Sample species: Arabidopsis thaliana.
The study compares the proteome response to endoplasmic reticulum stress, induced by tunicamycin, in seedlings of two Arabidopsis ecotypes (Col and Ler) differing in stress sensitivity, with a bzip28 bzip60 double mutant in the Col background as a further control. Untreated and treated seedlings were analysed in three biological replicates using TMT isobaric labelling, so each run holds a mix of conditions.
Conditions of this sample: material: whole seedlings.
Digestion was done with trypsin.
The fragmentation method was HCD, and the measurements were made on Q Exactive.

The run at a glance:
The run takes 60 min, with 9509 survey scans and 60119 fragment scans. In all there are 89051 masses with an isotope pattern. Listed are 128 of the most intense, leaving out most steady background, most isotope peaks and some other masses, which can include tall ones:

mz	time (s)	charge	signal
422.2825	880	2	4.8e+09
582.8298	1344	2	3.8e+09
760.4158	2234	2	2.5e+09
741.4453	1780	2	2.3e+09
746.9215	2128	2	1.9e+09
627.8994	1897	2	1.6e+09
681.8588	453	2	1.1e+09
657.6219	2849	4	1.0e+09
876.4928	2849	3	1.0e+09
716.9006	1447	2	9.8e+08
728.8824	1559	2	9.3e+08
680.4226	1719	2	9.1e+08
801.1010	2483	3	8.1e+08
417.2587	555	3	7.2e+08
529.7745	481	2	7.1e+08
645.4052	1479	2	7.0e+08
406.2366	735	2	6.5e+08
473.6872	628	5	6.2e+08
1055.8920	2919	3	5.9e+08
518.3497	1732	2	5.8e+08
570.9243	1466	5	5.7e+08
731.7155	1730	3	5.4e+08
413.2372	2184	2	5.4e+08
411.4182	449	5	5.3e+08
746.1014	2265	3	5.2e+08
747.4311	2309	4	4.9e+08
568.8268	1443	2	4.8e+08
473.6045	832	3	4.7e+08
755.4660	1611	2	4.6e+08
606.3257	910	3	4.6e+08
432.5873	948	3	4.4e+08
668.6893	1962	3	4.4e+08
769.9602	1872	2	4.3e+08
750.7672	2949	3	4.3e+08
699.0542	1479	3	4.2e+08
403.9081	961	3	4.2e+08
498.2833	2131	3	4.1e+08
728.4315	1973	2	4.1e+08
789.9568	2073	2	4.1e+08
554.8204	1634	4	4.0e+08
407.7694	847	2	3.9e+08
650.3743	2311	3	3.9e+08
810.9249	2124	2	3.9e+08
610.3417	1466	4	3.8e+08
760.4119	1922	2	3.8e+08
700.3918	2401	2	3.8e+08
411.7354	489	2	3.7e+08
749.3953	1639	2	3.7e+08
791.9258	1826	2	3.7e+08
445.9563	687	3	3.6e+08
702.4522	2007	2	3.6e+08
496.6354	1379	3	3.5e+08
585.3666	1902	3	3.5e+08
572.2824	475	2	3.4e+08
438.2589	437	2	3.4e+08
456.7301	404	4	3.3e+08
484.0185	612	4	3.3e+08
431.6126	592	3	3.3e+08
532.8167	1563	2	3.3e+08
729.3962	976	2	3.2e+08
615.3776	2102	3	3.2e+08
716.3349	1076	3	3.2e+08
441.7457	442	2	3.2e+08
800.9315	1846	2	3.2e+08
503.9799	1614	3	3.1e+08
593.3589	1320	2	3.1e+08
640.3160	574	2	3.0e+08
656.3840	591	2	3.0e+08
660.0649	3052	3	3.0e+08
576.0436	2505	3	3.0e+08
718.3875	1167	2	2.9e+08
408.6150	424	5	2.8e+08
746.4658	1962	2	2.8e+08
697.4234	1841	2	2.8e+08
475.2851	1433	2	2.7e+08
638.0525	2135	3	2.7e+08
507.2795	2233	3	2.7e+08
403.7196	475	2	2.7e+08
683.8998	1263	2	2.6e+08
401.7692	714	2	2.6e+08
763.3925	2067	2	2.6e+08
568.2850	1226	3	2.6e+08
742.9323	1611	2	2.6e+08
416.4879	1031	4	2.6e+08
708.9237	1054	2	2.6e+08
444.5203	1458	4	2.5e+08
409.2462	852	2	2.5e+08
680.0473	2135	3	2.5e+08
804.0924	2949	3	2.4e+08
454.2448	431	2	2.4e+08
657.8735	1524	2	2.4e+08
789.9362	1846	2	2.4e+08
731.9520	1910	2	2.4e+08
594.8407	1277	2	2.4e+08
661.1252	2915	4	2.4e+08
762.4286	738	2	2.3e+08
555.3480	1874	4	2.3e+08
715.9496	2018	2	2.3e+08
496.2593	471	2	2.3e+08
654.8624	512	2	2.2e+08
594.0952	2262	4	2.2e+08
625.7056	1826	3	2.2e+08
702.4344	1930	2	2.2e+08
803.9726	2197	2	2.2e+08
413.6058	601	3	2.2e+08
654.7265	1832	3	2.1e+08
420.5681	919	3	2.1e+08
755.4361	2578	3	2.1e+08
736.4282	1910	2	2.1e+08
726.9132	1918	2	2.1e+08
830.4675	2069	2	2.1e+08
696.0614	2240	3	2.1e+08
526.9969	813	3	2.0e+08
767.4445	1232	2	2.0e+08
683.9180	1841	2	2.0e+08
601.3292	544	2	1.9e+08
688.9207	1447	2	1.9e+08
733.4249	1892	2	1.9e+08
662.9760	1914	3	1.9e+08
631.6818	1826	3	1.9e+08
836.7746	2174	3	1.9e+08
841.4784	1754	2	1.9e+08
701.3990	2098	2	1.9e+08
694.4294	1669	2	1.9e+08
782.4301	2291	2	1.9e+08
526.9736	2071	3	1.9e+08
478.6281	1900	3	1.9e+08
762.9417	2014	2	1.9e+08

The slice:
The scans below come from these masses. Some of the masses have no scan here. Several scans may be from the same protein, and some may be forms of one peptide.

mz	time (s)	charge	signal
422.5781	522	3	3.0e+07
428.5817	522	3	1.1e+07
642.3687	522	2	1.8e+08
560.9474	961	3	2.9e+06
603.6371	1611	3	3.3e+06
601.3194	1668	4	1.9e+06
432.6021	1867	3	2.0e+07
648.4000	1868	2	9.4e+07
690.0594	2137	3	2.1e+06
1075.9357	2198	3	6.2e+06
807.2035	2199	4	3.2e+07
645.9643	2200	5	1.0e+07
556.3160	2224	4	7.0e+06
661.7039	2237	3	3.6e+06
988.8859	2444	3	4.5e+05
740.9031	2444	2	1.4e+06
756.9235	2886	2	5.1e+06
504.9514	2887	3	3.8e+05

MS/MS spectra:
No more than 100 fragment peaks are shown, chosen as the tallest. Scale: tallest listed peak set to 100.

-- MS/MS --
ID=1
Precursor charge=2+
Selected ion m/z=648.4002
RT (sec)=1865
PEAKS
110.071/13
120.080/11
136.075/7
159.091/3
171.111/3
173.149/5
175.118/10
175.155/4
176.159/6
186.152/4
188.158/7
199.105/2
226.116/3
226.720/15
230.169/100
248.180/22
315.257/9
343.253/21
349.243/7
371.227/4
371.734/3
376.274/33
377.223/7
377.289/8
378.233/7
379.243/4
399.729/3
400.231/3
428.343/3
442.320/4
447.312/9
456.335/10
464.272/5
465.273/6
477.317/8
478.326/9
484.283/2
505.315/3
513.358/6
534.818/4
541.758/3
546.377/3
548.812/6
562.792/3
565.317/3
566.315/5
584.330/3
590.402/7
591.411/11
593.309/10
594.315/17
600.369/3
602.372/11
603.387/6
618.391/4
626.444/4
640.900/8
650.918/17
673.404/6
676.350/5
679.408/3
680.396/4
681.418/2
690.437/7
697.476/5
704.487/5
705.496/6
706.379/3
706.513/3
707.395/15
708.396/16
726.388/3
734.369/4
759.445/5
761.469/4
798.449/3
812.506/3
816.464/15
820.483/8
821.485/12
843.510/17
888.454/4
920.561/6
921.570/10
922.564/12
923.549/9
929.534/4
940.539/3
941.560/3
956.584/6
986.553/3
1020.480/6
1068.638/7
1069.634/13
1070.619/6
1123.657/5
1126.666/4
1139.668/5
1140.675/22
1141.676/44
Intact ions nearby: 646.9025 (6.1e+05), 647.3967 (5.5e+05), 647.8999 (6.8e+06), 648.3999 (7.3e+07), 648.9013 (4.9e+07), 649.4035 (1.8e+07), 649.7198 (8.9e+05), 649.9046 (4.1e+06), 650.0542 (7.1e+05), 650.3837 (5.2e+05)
Matches: {"[TMT6plex]-FSEILTK[TMT6plex]": "good, 90%"}
Source protein: Elongation factor 1-alpha 1 (A1, P0DH99)
Peak identities:
120.08 → Imm-F
230.17 → intact tag
343.25 → y4-H2O 2+
349.24 → a1
376.27 → y1
377.22 → b1
464.27 → b2
477.32 → y2
565.32 → a3
590.40 → y3
593.31 → b3
706.38 → b4

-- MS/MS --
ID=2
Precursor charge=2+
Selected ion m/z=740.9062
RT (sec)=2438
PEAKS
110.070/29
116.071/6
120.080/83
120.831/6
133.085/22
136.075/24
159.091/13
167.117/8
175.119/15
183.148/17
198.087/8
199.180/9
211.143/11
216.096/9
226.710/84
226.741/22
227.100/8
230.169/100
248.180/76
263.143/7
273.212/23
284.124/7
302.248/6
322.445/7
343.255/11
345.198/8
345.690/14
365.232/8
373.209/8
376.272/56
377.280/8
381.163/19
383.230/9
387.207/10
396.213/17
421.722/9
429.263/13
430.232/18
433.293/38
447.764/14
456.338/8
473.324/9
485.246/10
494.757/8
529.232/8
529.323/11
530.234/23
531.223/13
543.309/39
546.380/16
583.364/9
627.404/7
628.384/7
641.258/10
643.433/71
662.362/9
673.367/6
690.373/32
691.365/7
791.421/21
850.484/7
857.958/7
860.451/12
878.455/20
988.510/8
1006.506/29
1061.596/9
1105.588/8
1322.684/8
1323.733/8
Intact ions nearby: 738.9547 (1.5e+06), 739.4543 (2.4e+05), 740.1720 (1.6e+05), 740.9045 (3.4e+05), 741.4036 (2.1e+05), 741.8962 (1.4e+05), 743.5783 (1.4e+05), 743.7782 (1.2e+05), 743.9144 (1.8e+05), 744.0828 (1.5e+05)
Matches: {"[TMT6plex]-GAANFTSQVIIM": "good, 90%"}
Source protein: Elongation factor 1-alpha 1 (A1, P0DH99)
Peak identities:
120.08 → Imm-F
230.17 → intact tag
263.14 → y2
429.26 → b3
543.31 → b4
690.37 → b5
691.37 → b5 13C
791.42 → b6
860.45 → b7-H2O
878.46 → b7
988.51 → b8-H2O
1006.51 → b8
1105.59 → b9

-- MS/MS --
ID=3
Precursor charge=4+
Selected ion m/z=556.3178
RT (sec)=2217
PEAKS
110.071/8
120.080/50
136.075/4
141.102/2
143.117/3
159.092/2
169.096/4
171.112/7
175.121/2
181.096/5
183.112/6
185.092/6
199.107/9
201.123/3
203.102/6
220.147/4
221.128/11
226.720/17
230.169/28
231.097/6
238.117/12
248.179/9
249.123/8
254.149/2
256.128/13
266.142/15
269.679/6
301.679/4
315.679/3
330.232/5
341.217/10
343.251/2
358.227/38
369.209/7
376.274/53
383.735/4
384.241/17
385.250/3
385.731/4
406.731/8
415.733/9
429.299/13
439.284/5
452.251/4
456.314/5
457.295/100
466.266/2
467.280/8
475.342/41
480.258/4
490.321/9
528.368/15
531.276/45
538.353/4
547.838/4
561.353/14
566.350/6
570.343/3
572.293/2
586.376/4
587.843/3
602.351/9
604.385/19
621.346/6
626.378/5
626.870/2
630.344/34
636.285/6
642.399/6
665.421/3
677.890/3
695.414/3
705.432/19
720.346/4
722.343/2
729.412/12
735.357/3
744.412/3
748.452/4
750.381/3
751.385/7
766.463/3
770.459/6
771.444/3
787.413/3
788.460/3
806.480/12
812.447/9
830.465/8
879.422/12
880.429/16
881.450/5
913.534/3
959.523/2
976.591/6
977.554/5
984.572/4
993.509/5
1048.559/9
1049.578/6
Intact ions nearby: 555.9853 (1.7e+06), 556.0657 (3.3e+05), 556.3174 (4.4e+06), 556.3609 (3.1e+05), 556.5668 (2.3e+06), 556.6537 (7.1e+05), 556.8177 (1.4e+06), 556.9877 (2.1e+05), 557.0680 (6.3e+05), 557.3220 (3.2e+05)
Matches: {"[TMT6plex]-PGM[Oxidation]VVTFAPTGLTTEVK[TMT6plex]": "firm, 98%"}
Source protein: Elongation factor 1-alpha 1 (A1, P0DH99)
Peak identities:
120.08 → Imm-F
230.17 → intact tag
238.12 → internal PTG-H2O
256.13 → internal PTG
369.21 → internal PTGL
376.27 → y1
384.24 → b2
385.25 → b2 13C
467.28 → b3-CH4SO
475.34 → y2
531.28 → b3
566.35 → b4-CH4SO
586.38 → y3-H2O
587.84 → y9 2+
602.35 → a4
604.39 → y3
630.34 → b4
665.42 → b5-CH4SO
705.43 → y4
729.41 → b5
766.46 → b6-CH4SO
788.46 → y5-H2O
806.48 → y5
812.45 → b6-H2O
830.47 → b6
913.53 → b7-CH4SO
959.52 → b7-H2O
976.59 → y7
984.57 → b8-CH4SO
1048.56 → b8
1049.58 → b8 13C

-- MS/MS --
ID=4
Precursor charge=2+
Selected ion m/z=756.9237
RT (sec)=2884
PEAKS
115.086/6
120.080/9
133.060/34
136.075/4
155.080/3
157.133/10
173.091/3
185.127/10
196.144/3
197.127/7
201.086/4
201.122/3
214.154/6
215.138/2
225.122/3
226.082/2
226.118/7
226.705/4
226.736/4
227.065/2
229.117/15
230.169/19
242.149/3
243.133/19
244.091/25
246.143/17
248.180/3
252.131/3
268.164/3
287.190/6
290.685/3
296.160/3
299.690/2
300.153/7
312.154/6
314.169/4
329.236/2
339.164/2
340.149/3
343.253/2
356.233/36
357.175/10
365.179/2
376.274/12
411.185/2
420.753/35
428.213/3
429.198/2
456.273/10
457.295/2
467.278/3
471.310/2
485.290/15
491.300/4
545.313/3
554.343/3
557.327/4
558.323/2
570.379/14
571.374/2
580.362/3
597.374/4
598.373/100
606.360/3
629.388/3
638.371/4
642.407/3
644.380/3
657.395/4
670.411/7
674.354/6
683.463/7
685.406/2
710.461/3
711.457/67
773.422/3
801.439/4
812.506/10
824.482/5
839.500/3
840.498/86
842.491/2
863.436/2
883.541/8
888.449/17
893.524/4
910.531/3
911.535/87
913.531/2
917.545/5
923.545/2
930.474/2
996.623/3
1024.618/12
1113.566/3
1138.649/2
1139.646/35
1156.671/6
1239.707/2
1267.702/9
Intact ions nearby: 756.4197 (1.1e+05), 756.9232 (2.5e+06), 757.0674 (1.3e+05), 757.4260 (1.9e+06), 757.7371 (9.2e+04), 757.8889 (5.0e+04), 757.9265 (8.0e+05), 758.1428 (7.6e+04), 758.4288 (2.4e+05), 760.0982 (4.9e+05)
Matches: {"[TMT6plex]-GPTLLEALDQIN": "firm, 99%"}
Source protein: Elongation factor 1-alpha 1 (A1, P0DH99)
Peak identities:
133.06 → y1
157.13 → internal AL-CO
173.09 → internal EA-CO
185.13 → internal AL
197.13 → internal TL-H2O
201.09 → internal EA
214.15 → internal QI-CO
215.14 → internal TL
225.12 → internal LE-H2O
229.12 → y2-NH3
230.17 → intact tag
242.15 → internal QI
243.13 → internal LE
244.09 → internal DQ
246.14 → y2
287.19 → b1
296.16 → internal LEA-H2O
300.15 → internal ALD
314.17 → internal LEA
357.18 → y3-NH3
428.21 → internal ALDQ
429.20 → internal EALD
457.30 → a3
467.28 → b3-H2O
485.29 → b3
570.38 → a4
571.37 → a4 13C
580.36 → b4-H2O
598.37 → b4
683.46 → a5
711.46 → b5
812.51 → a6
840.50 → b6
883.54 → a7
893.52 → b7-H2O
911.54 → b7
996.62 → a8
1024.62 → b8
1139.65 → b9
1239.71 → a10
1267.70 → b10

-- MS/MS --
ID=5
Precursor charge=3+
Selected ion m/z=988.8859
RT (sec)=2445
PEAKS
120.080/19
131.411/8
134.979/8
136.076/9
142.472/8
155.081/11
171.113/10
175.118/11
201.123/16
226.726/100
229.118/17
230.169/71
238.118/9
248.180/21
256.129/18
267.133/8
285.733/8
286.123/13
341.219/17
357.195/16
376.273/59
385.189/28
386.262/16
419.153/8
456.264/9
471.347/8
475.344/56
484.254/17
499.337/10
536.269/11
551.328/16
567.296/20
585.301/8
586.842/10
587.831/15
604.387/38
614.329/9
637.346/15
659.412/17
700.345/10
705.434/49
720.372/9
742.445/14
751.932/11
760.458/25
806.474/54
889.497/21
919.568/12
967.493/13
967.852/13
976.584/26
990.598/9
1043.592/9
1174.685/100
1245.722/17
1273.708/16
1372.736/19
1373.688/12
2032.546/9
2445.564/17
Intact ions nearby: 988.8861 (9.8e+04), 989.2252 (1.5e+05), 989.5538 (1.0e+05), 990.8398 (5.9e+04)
Relative to scan 3, the neutral mass is about 742.39 Da heavier. Recurring here: scan 3's y1, y2, y3, y4, y5 and y7. Shifted by that mass: scan 3's b4 to 1372.74 (b11 here).
Matches: {"VETGMIK[TMT6plex]PGMVVTFAPTGLTTEVK[TMT6plex]": "firm, 99%"}
Source protein: Elongation factor 1-alpha 1 (A1, P0DH99)
Peak identities:
120.08 → Imm-F
155.08 → internal PG
171.11 → internal GL
201.12 → a2
229.12 → b2
230.17 → intact tag
238.12 → internal PTG-H2O
256.13 → internal PTG
286.12 → internal PGM
376.27 → y1
385.19 → internal PGMV
419.15 → internal ETGM
471.35 → internal IK[TMT6plex]
475.34 → y2
484.25 → internal PGMVV
585.30 → internal PGMVVT
604.39 → y3
637.35 → b10 2+
659.41 → internal GMIK[TMT6plex]
705.43 → y4
806.47 → y5
919.57 → y6
976.58 → y7
1174.69 → y9
1245.72 → y10
1372.74 → b11

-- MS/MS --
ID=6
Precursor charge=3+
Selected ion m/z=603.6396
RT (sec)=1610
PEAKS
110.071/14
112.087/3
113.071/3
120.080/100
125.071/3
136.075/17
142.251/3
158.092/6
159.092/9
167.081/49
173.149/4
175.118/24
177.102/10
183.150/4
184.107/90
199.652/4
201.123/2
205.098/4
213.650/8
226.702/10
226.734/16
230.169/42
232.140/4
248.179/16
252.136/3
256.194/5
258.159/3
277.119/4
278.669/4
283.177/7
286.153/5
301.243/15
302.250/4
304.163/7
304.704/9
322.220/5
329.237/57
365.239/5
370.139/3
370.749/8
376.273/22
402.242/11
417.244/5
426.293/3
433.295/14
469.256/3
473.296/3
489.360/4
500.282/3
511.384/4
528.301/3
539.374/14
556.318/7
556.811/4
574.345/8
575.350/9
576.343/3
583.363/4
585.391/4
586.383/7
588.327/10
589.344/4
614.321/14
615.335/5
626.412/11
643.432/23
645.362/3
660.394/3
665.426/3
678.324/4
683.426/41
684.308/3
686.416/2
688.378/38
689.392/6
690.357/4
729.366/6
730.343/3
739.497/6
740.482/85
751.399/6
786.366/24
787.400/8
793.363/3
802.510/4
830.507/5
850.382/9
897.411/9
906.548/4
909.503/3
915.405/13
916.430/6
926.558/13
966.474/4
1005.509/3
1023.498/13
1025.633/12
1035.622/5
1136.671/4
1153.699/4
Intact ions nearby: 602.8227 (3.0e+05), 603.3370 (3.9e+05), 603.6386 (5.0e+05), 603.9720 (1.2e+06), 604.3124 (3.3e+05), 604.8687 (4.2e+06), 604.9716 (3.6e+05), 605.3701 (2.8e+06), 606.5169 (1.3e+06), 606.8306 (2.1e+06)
Matches: {"[TMT6plex]-VPISGFEGDNM[Oxidation]IER": "firm, 99%"}
Source protein: Elongation factor 1-alpha 1 (A1, P0DH99)
Peak identities:
112.09 → Imm-R-NH3
120.08 → Imm-F
158.09 → y1-NH3
175.12 → y1
230.17 → intact tag
286.15 → y2-H2O
301.24 → a1
302.25 → a1 13C
304.16 → y2
329.24 → b1
417.24 → y3
426.29 → b2
500.28 → y4-CH4SO
511.38 → a3
539.37 → b3
614.32 → y5-CH4SO
626.41 → b4
665.43 → b5-H2O
678.32 → y5
683.43 → b5
786.37 → y7-CH4SO
793.36 → y6
802.51 → a6
830.51 → b6
850.38 → y7
915.41 → y8-CH4SO

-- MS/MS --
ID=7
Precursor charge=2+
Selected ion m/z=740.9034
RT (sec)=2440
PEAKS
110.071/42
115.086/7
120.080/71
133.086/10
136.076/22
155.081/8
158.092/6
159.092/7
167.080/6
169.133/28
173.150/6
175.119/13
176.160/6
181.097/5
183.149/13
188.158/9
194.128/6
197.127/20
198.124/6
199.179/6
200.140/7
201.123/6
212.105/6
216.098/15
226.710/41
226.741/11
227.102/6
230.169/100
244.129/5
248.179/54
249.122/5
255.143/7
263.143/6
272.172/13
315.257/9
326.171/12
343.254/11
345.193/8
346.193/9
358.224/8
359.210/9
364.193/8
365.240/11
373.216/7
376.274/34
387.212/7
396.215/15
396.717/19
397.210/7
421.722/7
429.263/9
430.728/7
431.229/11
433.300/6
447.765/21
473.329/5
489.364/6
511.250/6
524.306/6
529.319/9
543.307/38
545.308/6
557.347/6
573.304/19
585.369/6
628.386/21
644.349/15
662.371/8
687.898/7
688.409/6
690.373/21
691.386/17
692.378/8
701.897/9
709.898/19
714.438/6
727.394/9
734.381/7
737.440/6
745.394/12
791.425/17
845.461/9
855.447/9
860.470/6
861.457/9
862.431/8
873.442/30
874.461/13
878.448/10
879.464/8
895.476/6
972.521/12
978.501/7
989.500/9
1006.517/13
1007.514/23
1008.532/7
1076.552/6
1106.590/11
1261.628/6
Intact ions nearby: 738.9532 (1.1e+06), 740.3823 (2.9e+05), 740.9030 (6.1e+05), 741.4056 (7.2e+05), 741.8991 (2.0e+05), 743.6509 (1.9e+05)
The same precursor as scan 2 and at about the same time. Shared peaks include that scan's b3, b4, b5, b6, b7, b8 and y2.
Matches: {"[TMT6plex]-GAANFTSQVIIM": "good, 90%"}
Source protein: Elongation factor 1-alpha 1 (A1, P0DH99)
Peak identities:
120.08 → Imm-F
230.17 → intact tag
263.14 → y2
358.22 → b2
429.26 → b3
543.31 → b4
662.37 → a5
690.37 → b5
691.39 → b5 13C
692.38 → b5 13C2
791.43 → b6
878.45 → b7
879.46 → b7 13C
989.50 → b8-NH3
1006.52 → b8

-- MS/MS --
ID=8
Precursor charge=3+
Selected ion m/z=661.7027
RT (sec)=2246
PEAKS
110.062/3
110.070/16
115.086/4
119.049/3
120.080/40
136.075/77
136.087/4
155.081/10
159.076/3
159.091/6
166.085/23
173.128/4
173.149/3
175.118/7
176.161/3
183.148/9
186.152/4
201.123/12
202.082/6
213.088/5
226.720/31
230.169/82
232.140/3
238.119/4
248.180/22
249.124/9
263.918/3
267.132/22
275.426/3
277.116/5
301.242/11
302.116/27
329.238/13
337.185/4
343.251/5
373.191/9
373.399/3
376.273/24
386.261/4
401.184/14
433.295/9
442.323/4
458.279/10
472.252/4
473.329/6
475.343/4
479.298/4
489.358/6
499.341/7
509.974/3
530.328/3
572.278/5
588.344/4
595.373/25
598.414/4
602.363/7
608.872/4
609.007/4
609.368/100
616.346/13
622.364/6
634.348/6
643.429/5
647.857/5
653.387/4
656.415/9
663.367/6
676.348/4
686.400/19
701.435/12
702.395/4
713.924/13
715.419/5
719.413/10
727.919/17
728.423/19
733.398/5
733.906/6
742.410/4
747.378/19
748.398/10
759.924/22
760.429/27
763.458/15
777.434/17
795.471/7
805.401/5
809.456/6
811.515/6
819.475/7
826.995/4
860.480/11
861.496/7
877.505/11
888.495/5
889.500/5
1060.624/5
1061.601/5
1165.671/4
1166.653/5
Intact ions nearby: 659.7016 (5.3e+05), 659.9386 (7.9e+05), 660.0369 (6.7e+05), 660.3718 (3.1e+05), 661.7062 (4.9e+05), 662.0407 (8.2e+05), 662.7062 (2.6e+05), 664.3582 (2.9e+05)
Matches: {"[TMT6plex]-VETGMIK[TMT6plex]PGM[Oxidation]VVTF": "firm, 99%"}
Source protein: Elongation factor 1-alpha 1 (A1, P0DH99)
Peak identities:
120.08 → Imm-F
166.09 → y1
230.17 → intact tag
249.12 → y2-H2O
267.13 → y2
301.24 → a1
302.12 → internal PGM[Oxidation]
329.24 → b1
401.18 → internal PGM[Oxidation]V
458.28 → b2
588.34 → a4
609.37 → b7 2+
616.35 → b4
686.40 → b9 2+
747.38 → b5
759.92 → b10 2+
760.43 → b10 2+ 13C
809.46 → b11 2+
860.48 → b6
861.50 → b6 13C

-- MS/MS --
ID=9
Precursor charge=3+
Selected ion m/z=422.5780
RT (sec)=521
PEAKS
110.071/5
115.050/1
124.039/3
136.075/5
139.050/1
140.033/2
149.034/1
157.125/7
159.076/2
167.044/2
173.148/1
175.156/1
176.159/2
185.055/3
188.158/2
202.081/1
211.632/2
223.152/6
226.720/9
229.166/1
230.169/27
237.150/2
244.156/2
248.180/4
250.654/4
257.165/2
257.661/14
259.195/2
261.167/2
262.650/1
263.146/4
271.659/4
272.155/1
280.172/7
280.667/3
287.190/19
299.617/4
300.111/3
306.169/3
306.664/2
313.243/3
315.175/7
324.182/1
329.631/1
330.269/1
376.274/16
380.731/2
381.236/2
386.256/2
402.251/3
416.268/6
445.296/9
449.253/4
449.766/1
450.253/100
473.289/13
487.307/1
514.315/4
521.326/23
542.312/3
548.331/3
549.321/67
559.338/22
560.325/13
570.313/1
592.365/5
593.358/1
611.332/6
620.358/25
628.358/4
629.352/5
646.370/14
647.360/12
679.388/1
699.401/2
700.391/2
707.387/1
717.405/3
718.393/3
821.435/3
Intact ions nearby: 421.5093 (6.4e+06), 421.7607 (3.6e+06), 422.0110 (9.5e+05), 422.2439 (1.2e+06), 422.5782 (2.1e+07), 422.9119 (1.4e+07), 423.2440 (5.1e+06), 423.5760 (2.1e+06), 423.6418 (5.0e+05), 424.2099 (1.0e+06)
Matches: {"[TMT6plex]-GYVASNS[Dehydrated]K[TMT6plex]": "good, 90%"}
Source protein: Elongation factor 1-alpha 1 (A1, P0DH99)
Peak identities:
136.08 → Imm-Y
159.08 → internal AS
202.08 → internal SN
223.15 → y2 2+
230.17 → intact tag
259.20 → a1
271.66 → y3-NH3 2+
280.17 → y3 2+
287.19 → b1
315.18 → y4-NH3 2+
376.27 → y1
445.30 → y2
450.25 → b2
521.33 → a3
542.31 → y3-NH3
549.32 → b3
559.34 → y3
592.37 → a4
593.36 → a4 13C
620.36 → b4
628.36 → y4-H2O
646.37 → y4
679.39 → a5
699.40 → y5-H2O
707.39 → b5
717.41 → y5
821.44 → b6

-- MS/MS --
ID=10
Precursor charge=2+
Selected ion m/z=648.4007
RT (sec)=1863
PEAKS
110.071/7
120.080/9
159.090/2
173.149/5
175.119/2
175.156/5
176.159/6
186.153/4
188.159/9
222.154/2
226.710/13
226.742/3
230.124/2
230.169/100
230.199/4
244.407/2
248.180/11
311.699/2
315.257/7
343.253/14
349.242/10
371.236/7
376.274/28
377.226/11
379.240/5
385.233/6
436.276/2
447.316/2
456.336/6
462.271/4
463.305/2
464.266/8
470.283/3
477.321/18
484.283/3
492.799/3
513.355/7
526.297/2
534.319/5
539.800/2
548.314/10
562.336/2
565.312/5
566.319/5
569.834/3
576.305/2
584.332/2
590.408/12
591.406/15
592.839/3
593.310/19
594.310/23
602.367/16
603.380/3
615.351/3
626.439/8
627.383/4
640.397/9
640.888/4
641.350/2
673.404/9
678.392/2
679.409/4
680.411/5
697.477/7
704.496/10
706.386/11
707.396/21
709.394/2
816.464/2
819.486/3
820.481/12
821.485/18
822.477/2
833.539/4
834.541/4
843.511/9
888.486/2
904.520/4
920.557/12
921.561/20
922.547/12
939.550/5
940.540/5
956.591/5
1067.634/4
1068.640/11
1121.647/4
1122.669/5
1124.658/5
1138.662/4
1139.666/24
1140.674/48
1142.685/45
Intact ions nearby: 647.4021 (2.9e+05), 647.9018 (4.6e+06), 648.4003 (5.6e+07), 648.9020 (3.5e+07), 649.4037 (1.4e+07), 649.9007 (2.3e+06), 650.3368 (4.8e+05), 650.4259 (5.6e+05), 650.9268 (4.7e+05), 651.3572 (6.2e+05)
Same precursor as scan 1 and at about the same time. The peaks in common include scan 1's b1, b2, b3, b4, y1, y2 and y3.
Matches: {"[TMT6plex]-FSEILTK[TMT6plex]": "firm, 99%"}
Source protein: Elongation factor 1-alpha 1 (A1, P0DH99)
Peak identities:
120.08 → Imm-F
230.17 → intact tag
343.25 → y4-H2O 2+
349.24 → a1
376.27 → y1
377.23 → b1
436.28 → a2
464.27 → b2
477.32 → y2
565.31 → a3
590.41 → y3
593.31 → b3
678.39 → a4
706.39 → b4
819.49 → b5
920.56 → b6

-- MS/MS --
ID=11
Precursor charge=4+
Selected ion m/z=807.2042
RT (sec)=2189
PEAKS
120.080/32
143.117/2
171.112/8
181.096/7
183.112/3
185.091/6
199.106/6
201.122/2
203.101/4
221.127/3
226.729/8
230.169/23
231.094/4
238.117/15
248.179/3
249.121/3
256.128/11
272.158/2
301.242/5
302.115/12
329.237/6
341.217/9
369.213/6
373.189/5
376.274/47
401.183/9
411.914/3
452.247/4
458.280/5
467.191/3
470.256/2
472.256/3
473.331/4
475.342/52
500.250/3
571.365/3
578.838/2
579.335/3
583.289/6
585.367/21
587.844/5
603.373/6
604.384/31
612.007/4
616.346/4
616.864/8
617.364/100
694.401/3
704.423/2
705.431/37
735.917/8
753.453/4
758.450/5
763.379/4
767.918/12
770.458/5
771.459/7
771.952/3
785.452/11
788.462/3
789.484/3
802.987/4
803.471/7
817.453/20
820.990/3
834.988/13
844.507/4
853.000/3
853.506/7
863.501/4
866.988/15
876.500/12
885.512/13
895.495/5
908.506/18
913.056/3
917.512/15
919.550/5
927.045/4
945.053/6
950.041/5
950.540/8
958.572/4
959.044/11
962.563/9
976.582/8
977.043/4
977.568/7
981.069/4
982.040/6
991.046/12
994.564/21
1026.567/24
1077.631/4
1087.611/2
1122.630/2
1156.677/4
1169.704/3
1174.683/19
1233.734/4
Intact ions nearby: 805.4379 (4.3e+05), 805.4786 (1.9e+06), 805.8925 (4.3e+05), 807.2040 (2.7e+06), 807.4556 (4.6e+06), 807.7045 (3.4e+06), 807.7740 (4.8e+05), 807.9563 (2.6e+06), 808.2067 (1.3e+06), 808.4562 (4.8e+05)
Compared with scan 5, this peptide measures about 261.15 Da heavier. Recurring here: scan 5's y1, y2, y3, y4, y7 and y9. Moved by the same mass, divided by the ion's charge: scan 5's b10 2+ to 767.92.
Matches: {"[TMT6plex]-VETGM[Oxidation]IK[TMT6plex]PGM[Oxidation]VVTFAPTGLTTEVK[TMT6plex]": "firm, 99%"}
Source protein: Elongation factor 1-alpha 1 (A1, P0DH99)
Peak identities:
120.08 → Imm-F
143.12 → internal GL-CO
171.11 → internal GL
181.10 → internal PT-H2O
183.11 → internal VT-H2O
185.09 → internal TT-H2O
199.11 → internal PT
201.12 → internal VT
203.10 → internal TT
221.13 → internal TF-CO
230.17 → intact tag
231.09 → internal ET
238.12 → internal PTG-H2O
249.12 → internal TF
256.13 → internal PTG
272.16 → internal TGL
301.24 → a1
302.12 → internal PGM[Oxidation]
329.24 → b1
369.21 → internal PTGL
376.27 → y1
401.18 → internal PGM[Oxidation]V
458.28 → b2
470.26 → internal PTGLT
475.34 → y2
500.25 → internal PGM[Oxidation]VV
578.84 → y9-H2O 2+
579.34 → y9-NH3 2+
587.84 → y9 2+
604.38 → y3
616.35 → b4
617.36 → b7 2+
694.40 → b9 2+
705.43 → y4
763.38 → b5
767.92 → b10 2+
788.46 → y5-H2O
817.45 → b11 2+
866.99 → b12 2+
908.51 → b13-H2O 2+
917.51 → b13 2+
958.57 → y7-H2O
976.58 → y7
982.04 → b14-H2O 2+
991.05 → b14 2+
1026.57 → b15 2+
1077.63 → y8
1156.68 → y9-H2O
1174.68 → y9

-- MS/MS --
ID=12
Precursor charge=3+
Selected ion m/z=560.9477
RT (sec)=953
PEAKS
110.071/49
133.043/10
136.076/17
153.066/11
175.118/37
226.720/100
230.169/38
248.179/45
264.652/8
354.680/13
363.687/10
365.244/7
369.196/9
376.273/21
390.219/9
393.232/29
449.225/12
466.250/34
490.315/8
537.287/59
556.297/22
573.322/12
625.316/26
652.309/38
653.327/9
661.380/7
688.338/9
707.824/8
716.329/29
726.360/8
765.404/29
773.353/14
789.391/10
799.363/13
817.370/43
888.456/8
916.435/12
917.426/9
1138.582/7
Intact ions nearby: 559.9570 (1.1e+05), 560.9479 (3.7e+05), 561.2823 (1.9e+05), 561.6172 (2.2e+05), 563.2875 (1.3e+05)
Matches: {"[TMT6plex]-YYC[Carbamidomethyl]TVIDAPGHR": "firm, 99%"}
Source protein: Elongation factor 1-alpha 1 (A1, P0DH99)
Peak identities:
110.07 → Imm-H
133.04 → Imm-C(cam)
136.08 → Imm-Y
175.12 → y1
230.17 → intact tag
365.24 → a1
369.20 → y3
393.23 → b1
449.23 → y4-NH3
466.25 → y4
537.29 → y5
556.30 → b2
652.31 → y6
688.34 → a3
716.33 → b3
765.40 → y7
799.36 → b4-H2O
817.37 → b4
888.46 → a5
916.44 → b5
917.43 → b5 13C

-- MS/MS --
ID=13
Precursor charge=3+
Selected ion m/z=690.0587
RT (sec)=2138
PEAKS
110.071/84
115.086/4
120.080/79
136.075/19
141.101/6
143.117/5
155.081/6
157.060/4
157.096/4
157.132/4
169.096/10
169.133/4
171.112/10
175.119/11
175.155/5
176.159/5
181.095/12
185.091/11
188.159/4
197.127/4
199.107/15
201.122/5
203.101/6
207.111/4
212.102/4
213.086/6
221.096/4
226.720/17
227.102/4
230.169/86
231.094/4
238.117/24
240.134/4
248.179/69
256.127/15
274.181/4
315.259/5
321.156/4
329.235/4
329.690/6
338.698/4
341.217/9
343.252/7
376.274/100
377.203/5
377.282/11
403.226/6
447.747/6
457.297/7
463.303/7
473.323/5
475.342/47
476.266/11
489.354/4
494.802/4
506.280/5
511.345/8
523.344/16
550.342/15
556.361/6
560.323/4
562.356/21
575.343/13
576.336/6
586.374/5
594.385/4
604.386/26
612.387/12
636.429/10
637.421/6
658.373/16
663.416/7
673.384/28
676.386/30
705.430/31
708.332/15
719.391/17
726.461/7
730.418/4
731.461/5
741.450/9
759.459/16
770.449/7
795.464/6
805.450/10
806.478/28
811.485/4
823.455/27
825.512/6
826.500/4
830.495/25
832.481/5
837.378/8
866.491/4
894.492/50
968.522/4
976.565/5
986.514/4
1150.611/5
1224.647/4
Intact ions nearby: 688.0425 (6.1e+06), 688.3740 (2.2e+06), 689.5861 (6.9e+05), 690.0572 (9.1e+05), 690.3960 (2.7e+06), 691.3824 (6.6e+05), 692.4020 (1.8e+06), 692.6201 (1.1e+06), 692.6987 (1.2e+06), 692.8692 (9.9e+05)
Relative to scan 3, this peptide measures about 154.09 Da lighter. The peaks in common include that scan's y1, y2, y3, y4 and y5. Shifted by that mass: scan 3's b6 to 676.39 (b4 here), b8 to 894.49 (b6 here).
Matches: {"[TMT6plex]-M[Oxidation]VVTFAPTGLTTEVK[TMT6plex]": "firm, 99%"}
Source protein: Elongation factor 1-alpha 1 (A1, P0DH99)
Peak identities:
120.08 → Imm-F
230.17 → intact tag
238.12 → internal PTG-H2O
256.13 → internal PTG
376.27 → y1
377.20 → b1
377.28 → y1 13C
475.34 → y2
511.35 → b3-CH4SO
575.34 → b3
576.34 → b3 13C
586.37 → y3-H2O
604.39 → y3
612.39 → b4-CH4SO
658.37 → b4-H2O
676.39 → b4
705.43 → y4
759.46 → b5-CH4SO
795.46 → a5
805.45 → b5-H2O
806.48 → y5
823.46 → b5
830.50 → b6-CH4SO
866.49 → a6
894.49 → b6

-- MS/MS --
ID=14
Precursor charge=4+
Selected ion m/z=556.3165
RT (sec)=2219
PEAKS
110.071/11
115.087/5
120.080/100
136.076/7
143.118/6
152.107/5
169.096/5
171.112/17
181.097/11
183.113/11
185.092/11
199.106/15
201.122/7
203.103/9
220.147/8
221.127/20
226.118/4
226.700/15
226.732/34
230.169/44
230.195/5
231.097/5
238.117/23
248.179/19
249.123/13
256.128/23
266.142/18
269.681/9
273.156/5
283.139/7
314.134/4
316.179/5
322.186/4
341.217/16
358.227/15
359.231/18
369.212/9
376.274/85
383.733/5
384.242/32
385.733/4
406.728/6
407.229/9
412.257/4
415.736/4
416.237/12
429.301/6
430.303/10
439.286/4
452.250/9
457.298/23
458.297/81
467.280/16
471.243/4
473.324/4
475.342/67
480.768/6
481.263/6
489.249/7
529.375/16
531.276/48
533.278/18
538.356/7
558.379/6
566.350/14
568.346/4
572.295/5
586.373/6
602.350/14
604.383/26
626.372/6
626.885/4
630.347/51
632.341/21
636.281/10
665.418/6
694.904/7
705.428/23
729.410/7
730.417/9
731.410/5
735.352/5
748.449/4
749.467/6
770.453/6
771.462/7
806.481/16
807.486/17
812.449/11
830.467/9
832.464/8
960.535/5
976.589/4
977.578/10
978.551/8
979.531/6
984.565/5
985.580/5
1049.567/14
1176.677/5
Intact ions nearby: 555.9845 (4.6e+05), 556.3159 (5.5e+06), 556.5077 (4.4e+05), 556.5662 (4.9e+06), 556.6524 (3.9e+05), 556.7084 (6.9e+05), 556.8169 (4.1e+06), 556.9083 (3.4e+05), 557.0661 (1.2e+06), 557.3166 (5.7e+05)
Same precursor as scan 3 and at about the same time. Recurring here: scan 3's b5, b6, y1, y2, y3, y4, y5 and y7.
Matches: {"[TMT6plex]-PGM[Oxidation]VVTFAPTGLTTEVK[TMT6plex]": "firm, 98%"}
Source protein: Elongation factor 1-alpha 1 (A1, P0DH99)
Peak identities:
120.08 → Imm-F
230.17 → intact tag
238.12 → internal PTG-H2O
256.13 → internal PTG
369.21 → internal PTGL
376.27 → y1
384.24 → b2
467.28 → b3-CH4SO
475.34 → y2
531.28 → b3
566.35 → b4-CH4SO
586.37 → y3-H2O
602.35 → a4
604.38 → y3
630.35 → b4
665.42 → b5-CH4SO
705.43 → y4
729.41 → b5
806.48 → y5
812.45 → b6-H2O
830.47 → b6
976.59 → y7
984.57 → b8-CH4SO
985.58 → b8-CH4SO 13C

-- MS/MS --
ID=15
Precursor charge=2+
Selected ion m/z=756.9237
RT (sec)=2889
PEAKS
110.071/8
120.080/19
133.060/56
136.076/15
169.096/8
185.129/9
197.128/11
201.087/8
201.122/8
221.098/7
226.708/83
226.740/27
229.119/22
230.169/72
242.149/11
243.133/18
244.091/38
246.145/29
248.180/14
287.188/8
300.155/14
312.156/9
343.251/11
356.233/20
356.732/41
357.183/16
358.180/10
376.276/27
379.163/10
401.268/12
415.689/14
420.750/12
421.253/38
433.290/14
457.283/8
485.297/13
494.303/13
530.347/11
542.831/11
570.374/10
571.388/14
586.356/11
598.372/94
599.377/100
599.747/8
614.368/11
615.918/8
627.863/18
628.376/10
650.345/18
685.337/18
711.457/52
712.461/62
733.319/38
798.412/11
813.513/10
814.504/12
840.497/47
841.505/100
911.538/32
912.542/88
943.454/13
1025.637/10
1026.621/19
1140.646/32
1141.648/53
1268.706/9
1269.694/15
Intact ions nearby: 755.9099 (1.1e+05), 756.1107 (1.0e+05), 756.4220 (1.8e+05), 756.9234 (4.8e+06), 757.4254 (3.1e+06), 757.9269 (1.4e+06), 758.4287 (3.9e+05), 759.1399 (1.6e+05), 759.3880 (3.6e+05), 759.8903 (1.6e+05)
Same precursor as scan 4 and at about the same time. The peaks in common include that scan's b1, b3, b4, b5, b6, b7, y1 and y2.
Matches: {"[TMT6plex]-GPTLLEALDQIN": "firm, 99%"}
Source protein: Elongation factor 1-alpha 1 (A1, P0DH99)
Peak identities:
133.06 → y1
229.12 → y2-NH3
230.17 → intact tag
246.15 → y2
287.19 → b1
300.16 → internal ALD
485.30 → b3
570.37 → a4
598.37 → b4
711.46 → b5
840.50 → b6
911.54 → b7

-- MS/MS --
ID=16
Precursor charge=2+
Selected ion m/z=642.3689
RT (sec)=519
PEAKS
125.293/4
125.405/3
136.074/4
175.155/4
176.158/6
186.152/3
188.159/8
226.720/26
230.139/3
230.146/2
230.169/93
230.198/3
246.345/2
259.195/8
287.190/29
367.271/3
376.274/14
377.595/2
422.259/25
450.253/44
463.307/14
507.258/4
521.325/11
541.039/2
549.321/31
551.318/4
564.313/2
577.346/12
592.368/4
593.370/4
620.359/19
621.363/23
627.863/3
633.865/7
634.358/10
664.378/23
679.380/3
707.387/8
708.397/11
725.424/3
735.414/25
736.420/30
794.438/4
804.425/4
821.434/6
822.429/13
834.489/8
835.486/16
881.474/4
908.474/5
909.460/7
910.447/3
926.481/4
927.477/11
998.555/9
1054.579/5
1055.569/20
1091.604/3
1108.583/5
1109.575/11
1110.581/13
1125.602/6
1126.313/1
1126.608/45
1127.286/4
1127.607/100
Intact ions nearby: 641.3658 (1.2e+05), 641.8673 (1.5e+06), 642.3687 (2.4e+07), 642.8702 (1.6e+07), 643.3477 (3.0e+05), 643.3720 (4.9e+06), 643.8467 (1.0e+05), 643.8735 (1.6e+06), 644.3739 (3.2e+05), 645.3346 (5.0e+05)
Compared with scan 9, the neutral mass is about 18.01 Da heavier. Shared peaks include scan 9's b1, b2, b3, b4, b5, b6 and y1. Moved by the same mass: that scan's y2 to 463.31, y3 to 577.35, y4 to 664.38, y5 to 735.41.
Matches: {"[TMT6plex]-GYVASNSK[TMT6plex]": "firm, 99%"}
Source protein: Elongation factor 1-alpha 1 (A1, P0DH99)
Peak identities:
136.07 → Imm-Y
230.17 → intact tag
259.20 → a1
287.19 → b1
376.27 → y1
422.26 → a2
450.25 → b2
463.31 → y2
521.33 → a3
549.32 → b3
577.35 → y3
592.37 → a4
620.36 → b4
633.87 → p-NH3 2+
634.36 → p-NH3 2+ 13C
664.38 → y4
707.39 → b5
735.41 → y5
821.43 → b6
834.49 → y6
908.47 → b7

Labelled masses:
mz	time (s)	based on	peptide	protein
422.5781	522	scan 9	[TMT6plex]-GYVASNS[Dehydrated]K[TMT6plex]	A1
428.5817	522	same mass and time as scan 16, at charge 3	[TMT6plex]-GYVASNSK[TMT6plex]	A1
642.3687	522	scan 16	[TMT6plex]-GYVASNSK[TMT6plex]	A1
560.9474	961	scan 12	[TMT6plex]-YYC[Carbamidomethyl]TVIDAPGHR	A1
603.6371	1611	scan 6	[TMT6plex]-VPISGFEGDNM[Oxidation]IER	A1
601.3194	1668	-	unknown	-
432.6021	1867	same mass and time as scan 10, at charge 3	[TMT6plex]-FSEILTK[TMT6plex]	A1
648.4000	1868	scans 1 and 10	[TMT6plex]-FSEILTK[TMT6plex]	A1
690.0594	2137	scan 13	[TMT6plex]-M[Oxidation]VVTFAPTGLTTEVK[TMT6plex]	A1
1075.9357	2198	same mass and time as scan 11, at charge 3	[TMT6plex]-VETGM[Oxidation]IK[TMT6plex]PGM[Oxidation]VVTFAPTGLTTEVK[TMT6plex]	A1
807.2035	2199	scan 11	[TMT6plex]-VETGM[Oxidation]IK[TMT6plex]PGM[Oxidation]VVTFAPTGLTTEVK[TMT6plex]	A1
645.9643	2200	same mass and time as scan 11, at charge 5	[TMT6plex]-VETGM[Oxidation]IK[TMT6plex]PGM[Oxidation]VVTFAPTGLTTEVK[TMT6plex]	A1
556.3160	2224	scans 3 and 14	[TMT6plex]-PGM[Oxidation]VVTFAPTGLTTEVK[TMT6plex]	A1
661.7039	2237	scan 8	[TMT6plex]-VETGMIK[TMT6plex]PGM[Oxidation]VVTF	A1
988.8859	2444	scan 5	VETGMIK[TMT6plex]PGMVVTFAPTGLTTEVK[TMT6plex]	A1
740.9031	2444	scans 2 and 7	[TMT6plex]-GAANFTSQVIIM	A1
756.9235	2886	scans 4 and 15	[TMT6plex]-GPTLLEALDQIN	A1
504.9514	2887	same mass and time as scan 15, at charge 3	[TMT6plex]-GPTLLEALDQIN	A1

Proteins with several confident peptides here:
- Scans 1, 2, 3, 4, 5, 6, 7, 8, 9, 10, 11, 12, 13, 14, 15 and 16: 10 peptides of Elongation factor 1-alpha 1 (A1, P0DH99). These scans cover residues 85-96, 191-204, 213-224, 255-278, 311-318, 324-335 and 360-366 of its 449 residues.